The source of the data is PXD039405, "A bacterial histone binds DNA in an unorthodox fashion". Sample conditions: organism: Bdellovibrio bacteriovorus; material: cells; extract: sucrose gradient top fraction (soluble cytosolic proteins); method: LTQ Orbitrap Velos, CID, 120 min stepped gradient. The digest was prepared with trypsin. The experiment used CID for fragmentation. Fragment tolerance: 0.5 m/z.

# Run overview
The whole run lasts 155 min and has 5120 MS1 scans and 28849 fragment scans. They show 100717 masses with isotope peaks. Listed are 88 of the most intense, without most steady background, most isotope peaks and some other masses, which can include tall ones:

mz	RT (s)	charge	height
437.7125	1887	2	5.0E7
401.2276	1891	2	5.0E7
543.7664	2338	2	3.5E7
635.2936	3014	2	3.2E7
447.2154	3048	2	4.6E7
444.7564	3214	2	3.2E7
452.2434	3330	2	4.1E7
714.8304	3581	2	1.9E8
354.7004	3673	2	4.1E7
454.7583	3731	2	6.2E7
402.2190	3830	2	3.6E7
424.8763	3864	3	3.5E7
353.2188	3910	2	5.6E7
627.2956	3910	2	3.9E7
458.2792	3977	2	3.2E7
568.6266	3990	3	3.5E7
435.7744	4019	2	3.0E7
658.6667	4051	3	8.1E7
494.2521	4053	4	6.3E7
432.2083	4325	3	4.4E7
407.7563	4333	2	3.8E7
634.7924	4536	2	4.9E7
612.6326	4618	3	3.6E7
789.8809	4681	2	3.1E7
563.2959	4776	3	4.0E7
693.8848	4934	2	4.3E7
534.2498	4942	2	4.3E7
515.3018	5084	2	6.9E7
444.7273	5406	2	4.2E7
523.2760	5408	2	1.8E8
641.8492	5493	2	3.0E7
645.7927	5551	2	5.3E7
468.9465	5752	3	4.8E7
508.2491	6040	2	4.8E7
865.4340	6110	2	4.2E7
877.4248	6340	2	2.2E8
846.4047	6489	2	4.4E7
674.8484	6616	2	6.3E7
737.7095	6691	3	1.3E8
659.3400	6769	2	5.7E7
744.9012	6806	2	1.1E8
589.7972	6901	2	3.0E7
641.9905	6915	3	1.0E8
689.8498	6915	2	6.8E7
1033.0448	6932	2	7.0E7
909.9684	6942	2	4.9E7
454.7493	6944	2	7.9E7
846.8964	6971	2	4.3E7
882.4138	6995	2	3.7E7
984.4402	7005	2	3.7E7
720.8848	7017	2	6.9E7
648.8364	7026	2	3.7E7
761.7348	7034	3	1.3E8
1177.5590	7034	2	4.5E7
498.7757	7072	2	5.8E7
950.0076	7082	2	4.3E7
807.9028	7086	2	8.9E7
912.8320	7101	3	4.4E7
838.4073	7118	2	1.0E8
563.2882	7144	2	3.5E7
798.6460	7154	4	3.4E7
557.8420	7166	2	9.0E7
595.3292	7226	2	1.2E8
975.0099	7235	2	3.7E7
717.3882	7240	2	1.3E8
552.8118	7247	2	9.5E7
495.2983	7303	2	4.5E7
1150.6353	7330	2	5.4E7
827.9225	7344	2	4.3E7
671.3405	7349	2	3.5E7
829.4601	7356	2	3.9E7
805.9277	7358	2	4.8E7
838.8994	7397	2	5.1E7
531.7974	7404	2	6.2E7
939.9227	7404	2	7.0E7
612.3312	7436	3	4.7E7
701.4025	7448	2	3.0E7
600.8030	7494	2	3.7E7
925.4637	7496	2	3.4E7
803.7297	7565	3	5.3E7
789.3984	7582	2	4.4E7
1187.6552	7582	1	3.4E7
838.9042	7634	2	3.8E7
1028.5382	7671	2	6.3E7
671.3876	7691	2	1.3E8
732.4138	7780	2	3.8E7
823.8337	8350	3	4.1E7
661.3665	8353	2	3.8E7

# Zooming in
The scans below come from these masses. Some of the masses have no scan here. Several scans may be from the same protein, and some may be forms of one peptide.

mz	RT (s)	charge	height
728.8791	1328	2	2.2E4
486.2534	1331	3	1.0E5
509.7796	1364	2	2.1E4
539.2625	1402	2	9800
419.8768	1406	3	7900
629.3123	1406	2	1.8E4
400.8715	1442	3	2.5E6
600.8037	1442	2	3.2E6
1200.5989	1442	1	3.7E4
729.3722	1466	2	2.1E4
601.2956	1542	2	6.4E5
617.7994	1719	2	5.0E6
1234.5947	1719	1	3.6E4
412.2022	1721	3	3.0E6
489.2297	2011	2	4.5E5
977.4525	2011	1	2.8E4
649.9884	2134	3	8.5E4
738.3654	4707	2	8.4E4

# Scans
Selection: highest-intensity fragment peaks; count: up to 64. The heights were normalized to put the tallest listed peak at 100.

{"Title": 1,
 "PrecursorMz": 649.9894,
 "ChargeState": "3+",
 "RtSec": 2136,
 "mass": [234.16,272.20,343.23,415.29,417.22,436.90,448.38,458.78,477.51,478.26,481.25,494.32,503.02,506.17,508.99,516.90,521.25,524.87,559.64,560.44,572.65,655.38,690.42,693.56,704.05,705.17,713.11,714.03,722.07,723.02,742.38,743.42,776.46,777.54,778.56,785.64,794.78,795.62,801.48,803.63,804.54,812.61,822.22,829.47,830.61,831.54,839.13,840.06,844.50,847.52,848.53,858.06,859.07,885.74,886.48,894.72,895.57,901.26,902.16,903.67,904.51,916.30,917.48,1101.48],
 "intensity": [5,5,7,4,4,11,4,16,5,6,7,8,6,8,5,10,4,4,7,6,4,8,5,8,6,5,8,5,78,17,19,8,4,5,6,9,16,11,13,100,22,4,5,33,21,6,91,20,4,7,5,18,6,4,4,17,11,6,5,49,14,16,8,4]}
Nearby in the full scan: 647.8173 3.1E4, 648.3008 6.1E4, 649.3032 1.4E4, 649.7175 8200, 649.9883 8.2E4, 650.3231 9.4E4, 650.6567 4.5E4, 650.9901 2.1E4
Peptide call: AAEAYGK[+57.0215]VNASSSGNHISK
Reliability: likely, 70%
Protein: Uncharacterized protein (Bd0161, Q6MRC7), if the peptide is right
What each peak is:
y2: 234.16
b3: 272.20
b4: 343.23
y9++: 458.78
b9++: 481.25
y10++: 494.32
b5: 506.17
b10++: 516.90
y6: 655.38
y13++: 693.56
y14++: 722.07
y7: 742.38
y7 isotope: 743.42
b16++: 801.48
y15++: 803.63
y8: 829.47
y8 isotope: 830.61
y16++: 839.13
b8: 847.52
b17++: 858.06
y17++: 903.67
y9: 916.30
y9 isotope: 917.48

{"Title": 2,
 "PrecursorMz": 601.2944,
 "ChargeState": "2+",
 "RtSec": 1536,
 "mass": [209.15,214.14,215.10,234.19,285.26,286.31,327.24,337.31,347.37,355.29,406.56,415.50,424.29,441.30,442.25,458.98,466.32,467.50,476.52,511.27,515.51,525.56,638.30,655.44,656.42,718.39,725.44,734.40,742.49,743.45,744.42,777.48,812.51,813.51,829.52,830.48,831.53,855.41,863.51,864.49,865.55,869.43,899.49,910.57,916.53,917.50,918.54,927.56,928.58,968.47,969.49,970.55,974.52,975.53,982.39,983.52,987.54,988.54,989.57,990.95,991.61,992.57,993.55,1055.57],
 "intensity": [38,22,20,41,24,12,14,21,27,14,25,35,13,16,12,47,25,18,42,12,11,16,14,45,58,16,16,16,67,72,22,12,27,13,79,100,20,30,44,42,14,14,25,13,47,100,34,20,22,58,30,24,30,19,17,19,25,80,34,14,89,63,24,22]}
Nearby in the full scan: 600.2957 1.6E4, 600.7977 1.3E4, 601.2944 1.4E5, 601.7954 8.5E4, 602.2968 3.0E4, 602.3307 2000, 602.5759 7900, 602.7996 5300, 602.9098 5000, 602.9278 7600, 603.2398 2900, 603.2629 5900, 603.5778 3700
Peptide call: VNASSSGN[+0.9840]HISK
Reliability: toss-up, 60%
Lower-ranked matches: VN[+0.9840]ASSSGNHISK (long shot, 25%)
Protein: Uncharacterized protein (Bd0161, Q6MRC7)
What each peak is (best match):
b2: 214.14
y2: 234.19
b3: 285.26
y3: 347.37
b4-NH3: 355.29
b5-H2O: 441.30
y4-H2O: 466.32
y6: 656.42
b8: 718.39
y7-H2O: 725.44
y7: 743.45
y7 isotope: 744.42
y8: 830.48
y8 isotope: 831.53
b9: 855.41
y9-H2O: 899.49
y9: 917.50
y9 isotope: 918.54
b10: 968.47
b10 isotope: 969.49
y10: 988.54
y10 isotope: 989.57
b11: 1055.57

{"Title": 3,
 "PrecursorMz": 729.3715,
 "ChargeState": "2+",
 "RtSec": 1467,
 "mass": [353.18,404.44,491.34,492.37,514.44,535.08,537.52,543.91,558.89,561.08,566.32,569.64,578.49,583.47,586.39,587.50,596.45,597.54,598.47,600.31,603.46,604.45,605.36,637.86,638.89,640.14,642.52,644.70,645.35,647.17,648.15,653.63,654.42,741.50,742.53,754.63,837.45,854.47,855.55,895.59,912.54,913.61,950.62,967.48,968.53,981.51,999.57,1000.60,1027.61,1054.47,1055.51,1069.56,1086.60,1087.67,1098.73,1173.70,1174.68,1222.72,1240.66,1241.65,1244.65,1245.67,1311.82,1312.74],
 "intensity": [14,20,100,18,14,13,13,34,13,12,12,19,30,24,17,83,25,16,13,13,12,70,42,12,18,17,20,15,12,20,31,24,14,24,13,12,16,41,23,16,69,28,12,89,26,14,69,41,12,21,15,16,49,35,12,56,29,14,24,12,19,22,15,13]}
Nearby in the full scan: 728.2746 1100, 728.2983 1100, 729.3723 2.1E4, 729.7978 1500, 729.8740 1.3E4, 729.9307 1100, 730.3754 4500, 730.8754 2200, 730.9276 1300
Peptide call: VNASSSGNHISK[+58.0055]AK
Reliability: likely, 75%
Protein: Uncharacterized protein (Bd0161, Q6MRC7), if the peptide is right
What each peak is:
y3: 404.44
y4: 491.34
y4 isotope: 492.37
y10++: 543.91
y5-H2O or b7-NH3: 586.39
y11++: 587.50
b7: 603.46
y5: 604.45
y6: 741.50
y6 isotope: 742.53
b9-NH3: 837.45
b9: 854.47
y7: 855.55
y8: 912.54
y8 isotope: 913.61
b10: 967.48
b10 isotope: 968.53
y9: 999.57
y9 isotope: 1000.60
b11: 1054.47
b11 isotope: 1055.51
y10-NH3: 1069.56
y10: 1086.60
y10 isotope: 1087.67
y11: 1173.70
y11 isotope: 1174.68
b12-H2O: 1222.72
b12: 1240.66
b12 isotope: 1241.65
y12: 1244.65
b13: 1311.82
b13 isotope: 1312.74

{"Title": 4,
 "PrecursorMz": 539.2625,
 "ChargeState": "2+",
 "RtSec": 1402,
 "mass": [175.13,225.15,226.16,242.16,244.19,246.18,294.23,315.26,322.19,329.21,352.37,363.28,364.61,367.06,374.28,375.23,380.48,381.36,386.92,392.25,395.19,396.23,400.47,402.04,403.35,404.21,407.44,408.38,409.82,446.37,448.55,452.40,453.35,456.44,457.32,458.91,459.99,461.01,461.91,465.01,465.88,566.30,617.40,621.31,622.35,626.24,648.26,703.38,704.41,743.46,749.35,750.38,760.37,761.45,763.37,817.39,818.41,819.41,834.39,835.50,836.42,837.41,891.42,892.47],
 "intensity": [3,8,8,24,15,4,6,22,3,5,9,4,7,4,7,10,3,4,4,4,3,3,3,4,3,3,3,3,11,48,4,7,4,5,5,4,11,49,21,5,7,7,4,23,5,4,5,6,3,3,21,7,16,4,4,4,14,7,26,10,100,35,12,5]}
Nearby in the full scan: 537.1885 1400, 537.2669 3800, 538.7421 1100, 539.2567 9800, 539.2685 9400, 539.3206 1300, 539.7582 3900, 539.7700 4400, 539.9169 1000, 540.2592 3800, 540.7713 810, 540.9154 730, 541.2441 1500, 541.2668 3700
Peptide call: LQSQC[+57.0215]SQAR
Reliability: near certain, 99%
Protein: Uncharacterized protein (Bd0161, Q6MRC7)
What each peak is:
y1: 175.13
b2-NH3: 225.15
b2: 242.16
y2: 246.18
b3: 329.21
y3: 374.28
y6++: 375.23
y7-H2O++: 409.82
b5: 617.40
y5: 621.31
y5 isotope: 622.35
y6: 749.35
y6 isotope: 750.38
y7-H2O: 818.41
y7: 836.42
y7 isotope: 837.41

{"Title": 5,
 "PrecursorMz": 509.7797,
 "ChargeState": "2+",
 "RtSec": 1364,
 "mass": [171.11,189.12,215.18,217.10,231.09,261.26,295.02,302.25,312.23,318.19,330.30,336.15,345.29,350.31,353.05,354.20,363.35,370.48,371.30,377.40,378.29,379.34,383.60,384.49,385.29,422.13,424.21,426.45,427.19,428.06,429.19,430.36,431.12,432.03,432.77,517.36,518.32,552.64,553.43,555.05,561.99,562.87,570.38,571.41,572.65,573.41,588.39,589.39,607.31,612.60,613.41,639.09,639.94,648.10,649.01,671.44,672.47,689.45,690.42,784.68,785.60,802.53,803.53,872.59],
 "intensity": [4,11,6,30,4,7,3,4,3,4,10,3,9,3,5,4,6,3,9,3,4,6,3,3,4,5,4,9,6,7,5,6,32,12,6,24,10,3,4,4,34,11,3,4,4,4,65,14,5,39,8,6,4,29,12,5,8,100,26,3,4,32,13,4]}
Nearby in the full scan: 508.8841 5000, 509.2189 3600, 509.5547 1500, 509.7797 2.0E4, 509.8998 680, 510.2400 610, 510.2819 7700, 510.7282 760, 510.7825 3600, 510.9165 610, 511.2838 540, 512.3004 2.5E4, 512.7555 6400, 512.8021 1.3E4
Peptide call: SEITAAK[+57.0215]NK
Reliability: very likely, 85%
Protein: Uncharacterized protein (Bd0161, Q6MRC7)
What each peak is:
a2: 189.12
b2: 217.10
y2: 261.26
a3: 302.25
b3-H2O: 312.23
b3: 330.30
y6++: 345.29
b4: 431.12
b4 isotope: 432.03
y4: 517.36
y4 isotope: 518.32
y5-H2O: 570.38
y5-NH3: 571.41
b6: 573.41
y5: 588.39
y5 isotope: 589.39
y6-H2O: 671.44
y6-NH3: 672.47
y6: 689.45
y6 isotope: 690.42
y7: 802.53
y7 isotope: 803.53
b8: 872.59

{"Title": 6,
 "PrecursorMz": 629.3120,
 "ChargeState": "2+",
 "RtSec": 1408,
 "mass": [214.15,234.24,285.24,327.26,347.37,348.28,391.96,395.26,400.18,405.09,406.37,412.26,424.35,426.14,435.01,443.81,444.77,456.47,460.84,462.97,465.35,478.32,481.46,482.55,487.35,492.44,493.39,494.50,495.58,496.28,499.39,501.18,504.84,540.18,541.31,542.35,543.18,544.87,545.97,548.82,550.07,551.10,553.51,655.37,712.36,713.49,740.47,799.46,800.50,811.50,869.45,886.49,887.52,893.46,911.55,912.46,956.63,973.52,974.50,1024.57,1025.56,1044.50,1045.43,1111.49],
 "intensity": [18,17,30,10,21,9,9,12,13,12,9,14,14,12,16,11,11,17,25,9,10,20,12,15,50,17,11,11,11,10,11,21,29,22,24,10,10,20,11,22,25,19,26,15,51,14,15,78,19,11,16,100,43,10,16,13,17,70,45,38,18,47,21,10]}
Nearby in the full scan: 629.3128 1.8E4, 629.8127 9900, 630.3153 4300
Peptide call: VNASSSGNH[+57.0215]ISK
Reliability: very likely, 90%
Protein: Uncharacterized protein (Bd0161, Q6MRC7)
What each peak is:
b2: 214.15
y2: 234.24
b3: 285.24
y3: 347.37
y8++: 443.81
y9++: 487.35
y4: 541.31
y4 isotope: 542.35
y5: 655.37
y6: 712.36
y6 isotope: 713.49
y7: 799.46
y7 isotope: 800.50
y8-NH3: 869.45
y8: 886.49
y8 isotope: 887.52
b9-H2O: 893.46
b9: 911.55
y9: 973.52
y9 isotope: 974.50
b10: 1024.57
b10 isotope: 1025.56
y10: 1044.50
y10 isotope: 1045.43
b11: 1111.49

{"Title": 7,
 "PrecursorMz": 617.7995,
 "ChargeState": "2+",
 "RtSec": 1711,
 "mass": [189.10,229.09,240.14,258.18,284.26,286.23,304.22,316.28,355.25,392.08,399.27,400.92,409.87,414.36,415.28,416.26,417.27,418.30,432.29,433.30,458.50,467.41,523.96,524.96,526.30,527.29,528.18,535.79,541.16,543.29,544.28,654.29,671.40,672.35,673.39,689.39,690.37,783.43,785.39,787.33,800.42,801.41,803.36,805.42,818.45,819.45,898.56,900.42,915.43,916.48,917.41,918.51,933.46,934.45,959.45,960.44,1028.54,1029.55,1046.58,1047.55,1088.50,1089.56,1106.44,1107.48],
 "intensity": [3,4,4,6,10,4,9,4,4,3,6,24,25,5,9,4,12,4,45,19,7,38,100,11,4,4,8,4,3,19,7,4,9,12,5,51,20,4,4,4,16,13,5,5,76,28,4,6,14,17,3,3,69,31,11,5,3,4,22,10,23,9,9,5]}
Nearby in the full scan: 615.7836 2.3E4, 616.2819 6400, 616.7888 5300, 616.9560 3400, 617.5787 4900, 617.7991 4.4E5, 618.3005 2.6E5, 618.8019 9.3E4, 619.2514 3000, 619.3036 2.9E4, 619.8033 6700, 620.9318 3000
Peptide call: TSLDEQEREK
Reliability: near certain, 99%
Protein: Uncharacterized protein (Bd0161, Q6MRC7)
What each peak is:
b2: 189.10
y2-H2O: 258.18
b3-H2O: 284.26
b4-H2O: 399.27
y6-H2O++: 400.92
y6++: 409.87
y3-H2O: 414.36
y3-NH3: 415.28
b4: 417.27
b4 isotope: 418.30
y3: 432.29
y7++: 467.41
y8++: 523.96
b5-H2O: 528.18
y4-H2O: 543.29
y5-H2O: 671.40
y5-NH3: 672.35
y5-NH3 isotope: 673.39
y5: 689.39
y5 isotope: 690.37
b7-H2O: 785.39
y6-H2O: 800.42
b7: 803.36
y6: 818.45
y6 isotope: 819.45
y7-H2O: 915.43
y7-NH3: 916.48
y7-NH3 isotope: 917.41
y7: 933.46
y7 isotope: 934.45
b8: 959.45
b8 isotope: 960.44
y8-H2O: 1028.54
y8-NH3: 1029.55
y8: 1046.58
y8 isotope: 1047.55
b9: 1088.50
b9 isotope: 1089.56

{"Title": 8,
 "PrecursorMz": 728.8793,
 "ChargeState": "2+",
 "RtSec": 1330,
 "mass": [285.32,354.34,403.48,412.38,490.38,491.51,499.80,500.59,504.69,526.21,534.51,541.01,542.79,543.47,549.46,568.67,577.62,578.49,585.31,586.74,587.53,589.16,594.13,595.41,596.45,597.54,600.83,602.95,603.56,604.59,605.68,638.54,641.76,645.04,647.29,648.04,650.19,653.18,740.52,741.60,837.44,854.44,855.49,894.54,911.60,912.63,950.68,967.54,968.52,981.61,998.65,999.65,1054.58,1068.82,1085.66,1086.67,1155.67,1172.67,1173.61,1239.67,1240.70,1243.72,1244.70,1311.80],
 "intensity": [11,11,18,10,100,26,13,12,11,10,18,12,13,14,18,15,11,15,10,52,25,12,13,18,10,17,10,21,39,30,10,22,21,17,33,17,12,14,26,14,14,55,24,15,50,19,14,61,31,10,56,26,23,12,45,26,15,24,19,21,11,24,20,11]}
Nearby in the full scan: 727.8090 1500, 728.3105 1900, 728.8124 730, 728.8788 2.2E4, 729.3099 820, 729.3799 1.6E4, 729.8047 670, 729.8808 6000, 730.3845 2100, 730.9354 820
Relative to scan 6, this peptide measures about 199.13 Da heavier. Shared peaks include that scan's b3. Shifted by that mass, divided by the ion's charge: that scan's y4 to 740.52 (y6 here), y6 to 911.60 (y8 here), y7 to 998.65 (y9 here), y8 to 1085.66 (y10 here), y8++ to 543.47 (y10++ here).
Peptide call: VNASSSGNHISK[+57.0215]AK
Reliability: very likely, 90%
Protein: Uncharacterized protein (Bd0161, Q6MRC7)
What each peak is:
b3: 285.32
b4-H2O: 354.34
y3: 403.48
y4: 490.38
y4 isotope: 491.51
y9++: 499.80
y10++: 543.47
b7-H2O: 585.31
y11++: 586.74
y5: 603.56
y6: 740.52
y6 isotope: 741.60
b9-NH3: 837.44
b9 or y7: 854.44
y8-NH3: 894.54
y8: 911.60
y8 isotope: 912.63
b10: 967.54
b10 isotope: 968.52
y9-NH3: 981.61
y9: 998.65
y9 isotope: 999.65
b11: 1054.58
y10: 1085.66
y10 isotope: 1086.67
y11-NH3: 1155.67
y11: 1172.67
y11 isotope: 1173.61
b12: 1239.67
b12 isotope: 1240.70
y12: 1243.72
y12 isotope: 1244.70

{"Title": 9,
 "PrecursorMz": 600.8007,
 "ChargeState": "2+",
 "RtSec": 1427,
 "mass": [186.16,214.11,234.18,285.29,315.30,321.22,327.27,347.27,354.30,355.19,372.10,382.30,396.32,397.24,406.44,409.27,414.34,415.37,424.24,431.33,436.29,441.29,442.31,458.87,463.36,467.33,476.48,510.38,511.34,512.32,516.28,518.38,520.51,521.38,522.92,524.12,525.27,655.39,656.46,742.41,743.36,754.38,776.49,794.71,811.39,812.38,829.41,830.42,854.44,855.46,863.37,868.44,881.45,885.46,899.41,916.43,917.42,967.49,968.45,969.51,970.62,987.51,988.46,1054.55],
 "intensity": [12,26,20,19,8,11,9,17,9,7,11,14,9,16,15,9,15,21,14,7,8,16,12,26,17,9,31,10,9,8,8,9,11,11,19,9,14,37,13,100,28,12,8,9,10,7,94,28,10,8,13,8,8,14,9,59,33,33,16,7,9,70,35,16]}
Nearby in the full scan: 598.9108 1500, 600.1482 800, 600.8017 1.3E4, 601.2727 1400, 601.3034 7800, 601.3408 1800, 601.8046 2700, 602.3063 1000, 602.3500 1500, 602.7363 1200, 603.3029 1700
Against scan 6, the neutral mass is about 57.02 Da lighter. Recurring here: scan 6's b2, b3, y2 and y3. Shifted by that mass: scan 6's b9 to 854.44, b10 to 967.49, b11 to 1054.55, y6 to 655.39, y7 to 742.41.
Peptide call: VNASSSGNHISK
Reliability: near certain, 99%
Protein: Uncharacterized protein (Bd0161, Q6MRC7)
What each peak is:
a2: 186.16
b2: 214.11
y2: 234.18
b3: 285.29
y3: 347.27
b4-H2O: 354.30
b4 or y7++: 372.10
y8++: 415.37
a5: 431.33
b5-H2O: 441.29
y9++: 458.87
y4-NH3: 467.33
y6: 655.39
y6 isotope: 656.46
y7: 742.41
y7 isotope: 743.36
y8-H2O: 811.39
y8: 829.41
y8 isotope: 830.42
b9: 854.44
y9-NH3: 899.41
y9: 916.43
y9 isotope: 917.42
b10: 967.49
b10 isotope: 968.45
y10: 987.51
y10 isotope: 988.46
b11: 1054.55

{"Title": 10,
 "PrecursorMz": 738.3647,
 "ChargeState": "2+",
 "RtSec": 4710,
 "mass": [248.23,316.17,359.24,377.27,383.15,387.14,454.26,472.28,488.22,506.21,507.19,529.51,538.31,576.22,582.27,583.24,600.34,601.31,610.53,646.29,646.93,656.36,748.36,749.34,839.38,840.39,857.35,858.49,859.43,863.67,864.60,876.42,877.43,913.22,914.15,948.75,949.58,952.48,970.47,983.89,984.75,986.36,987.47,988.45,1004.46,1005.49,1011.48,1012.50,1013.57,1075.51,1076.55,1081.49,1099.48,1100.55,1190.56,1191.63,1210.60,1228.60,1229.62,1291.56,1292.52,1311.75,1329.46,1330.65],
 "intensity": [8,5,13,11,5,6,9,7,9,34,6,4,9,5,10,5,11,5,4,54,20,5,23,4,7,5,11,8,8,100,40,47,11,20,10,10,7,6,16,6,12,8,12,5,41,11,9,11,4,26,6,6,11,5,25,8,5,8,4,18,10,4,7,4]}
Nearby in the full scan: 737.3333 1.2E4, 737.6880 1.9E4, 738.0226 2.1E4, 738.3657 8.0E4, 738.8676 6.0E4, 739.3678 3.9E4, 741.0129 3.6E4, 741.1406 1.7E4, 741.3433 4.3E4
Peptide call: ALTDAQQELEETK
Reliability: near certain, 99%
Protein: Uncharacterized protein (Bd0161, Q6MRC7)
What each peak is:
y2: 248.23
y3-H2O: 359.24
y3: 377.27
b4-H2O: 383.15
b5-H2O: 454.26
b5: 472.28
y4-H2O: 488.22
y4: 506.21
y4 isotope: 507.19
y9++: 538.31
b6-H2O: 582.27
b6: 600.34
y11++: 646.29
y6: 748.36
y6 isotope: 749.34
b8-H2O: 839.38
b8: 857.35
b8 isotope: 858.49
y7-NH3: 859.43
y7: 876.42
y7 isotope: 877.43
b9-H2O: 952.48
b9: 970.47
y8-NH3: 987.47
y8-NH3 isotope: 988.45
y8: 1004.46
y8 isotope: 1005.49
y9: 1075.51
y9 isotope: 1076.55
b10-H2O: 1081.49
b10: 1099.48
b10 isotope: 1100.55
y10: 1190.56
y10 isotope: 1191.63
b11-H2O: 1210.60
b11: 1228.60
b11 isotope: 1229.62
y11: 1291.56
y11 isotope: 1292.52
b12: 1329.46
b12 isotope: 1330.65

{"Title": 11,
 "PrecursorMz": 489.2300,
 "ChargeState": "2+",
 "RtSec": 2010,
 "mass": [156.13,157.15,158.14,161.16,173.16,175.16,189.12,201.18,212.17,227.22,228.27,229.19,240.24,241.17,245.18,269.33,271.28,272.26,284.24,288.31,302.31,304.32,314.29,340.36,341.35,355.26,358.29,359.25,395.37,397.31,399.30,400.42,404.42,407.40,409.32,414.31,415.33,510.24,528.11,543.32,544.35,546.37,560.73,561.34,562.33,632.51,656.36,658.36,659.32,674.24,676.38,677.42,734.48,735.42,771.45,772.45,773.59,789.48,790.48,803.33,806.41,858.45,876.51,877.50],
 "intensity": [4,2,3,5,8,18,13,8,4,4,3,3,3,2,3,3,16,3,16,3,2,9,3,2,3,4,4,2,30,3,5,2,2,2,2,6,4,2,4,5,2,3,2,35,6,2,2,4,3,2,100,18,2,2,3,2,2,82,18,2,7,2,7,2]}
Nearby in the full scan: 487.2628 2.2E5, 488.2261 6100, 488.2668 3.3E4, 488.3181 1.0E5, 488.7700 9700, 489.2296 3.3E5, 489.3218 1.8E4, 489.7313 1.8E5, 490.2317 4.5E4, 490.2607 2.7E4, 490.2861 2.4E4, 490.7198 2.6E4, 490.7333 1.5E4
Relative to scan 7, the neutral mass is about 257.14 Da lighter. Recurring here: scan 7's b2 and b7. Moved by the same mass, divided by the ion's charge: that scan's y3 to 175.16 (y1 here), y6 to 561.34 (y4 here), y7 to 676.38 (y5 here), y8 to 789.48 (y6 here), y8++ to 395.37 (y6++ here).
Peptide call: TSLDEQER
Reliability: near certain, 99%
Protein: Uncharacterized protein (Bd0161, Q6MRC7)
What each peak is:
y1-NH3: 158.14
a2: 161.16
y1: 175.16
b2: 189.12
b3-H2O: 284.24
y2: 304.32
y6++: 395.37
b4-H2O: 399.30
y3-H2O: 414.31
y4-H2O: 543.32
b5: 546.37
y4: 561.34
y4 isotope: 562.33
b6-H2O: 656.36
y5-H2O: 658.36
y5: 676.38
y5 isotope: 677.42
y6-H2O: 771.45
y6: 789.48
y6 isotope: 790.48
b7: 803.33
y7-H2O: 858.45
y7: 876.51
y7 isotope: 877.50

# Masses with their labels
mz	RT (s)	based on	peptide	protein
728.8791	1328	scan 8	VNASSSGNHISK[+57.0215]AK	Uncharacterized protein (Q6MRC7)
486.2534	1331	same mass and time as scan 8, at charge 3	VNASSSGNHISK[+57.0215]AK	Uncharacterized protein (Q6MRC7)
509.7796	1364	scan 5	SEITAAK[+57.0215]NK	Uncharacterized protein (Q6MRC7)
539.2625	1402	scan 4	LQSQC[+57.0215]SQAR	Uncharacterized protein (Q6MRC7)
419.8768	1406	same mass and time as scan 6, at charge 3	VNASSSGNH[+57.0215]ISK	Uncharacterized protein (Q6MRC7)
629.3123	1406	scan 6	VNASSSGNH[+57.0215]ISK	Uncharacterized protein (Q6MRC7)
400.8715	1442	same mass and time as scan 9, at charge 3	VNASSSGNHISK	Uncharacterized protein (Q6MRC7)
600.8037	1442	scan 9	VNASSSGNHISK	Uncharacterized protein (Q6MRC7)
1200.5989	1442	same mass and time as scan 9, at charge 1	VNASSSGNHISK	Uncharacterized protein (Q6MRC7)
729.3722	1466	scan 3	VNASSSGNHISK[+58.0055]AK (uncertain)	Uncharacterized protein (Q6MRC7), if the peptide is right
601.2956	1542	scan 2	VNASSSGN[+0.9840]HISK (site uncertain)	Uncharacterized protein (Q6MRC7)
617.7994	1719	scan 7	TSLDEQEREK	Uncharacterized protein (Q6MRC7)
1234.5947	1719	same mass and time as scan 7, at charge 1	TSLDEQEREK	Uncharacterized protein (Q6MRC7)
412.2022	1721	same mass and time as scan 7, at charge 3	TSLDEQEREK	Uncharacterized protein (Q6MRC7)
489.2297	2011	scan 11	TSLDEQER	Uncharacterized protein (Q6MRC7)
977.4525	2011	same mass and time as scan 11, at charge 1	TSLDEQER	Uncharacterized protein (Q6MRC7)
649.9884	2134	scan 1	AAEAYGK[+57.0215]VNASSSGNHISK (uncertain)	Uncharacterized protein (Q6MRC7), if the peptide is right
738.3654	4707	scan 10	ALTDAQQELEETK	Uncharacterized protein (Q6MRC7)

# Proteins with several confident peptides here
- Scans 2, 4, 5, 6, 7, 8, 9, 10 and 11: 7 peptides of Uncharacterized protein (Bd0161, Q6MRC7). These scans cover residues 75-92, 194-216 and 282-295 of its 485 residues. Scans 1 and 3 may belong here too.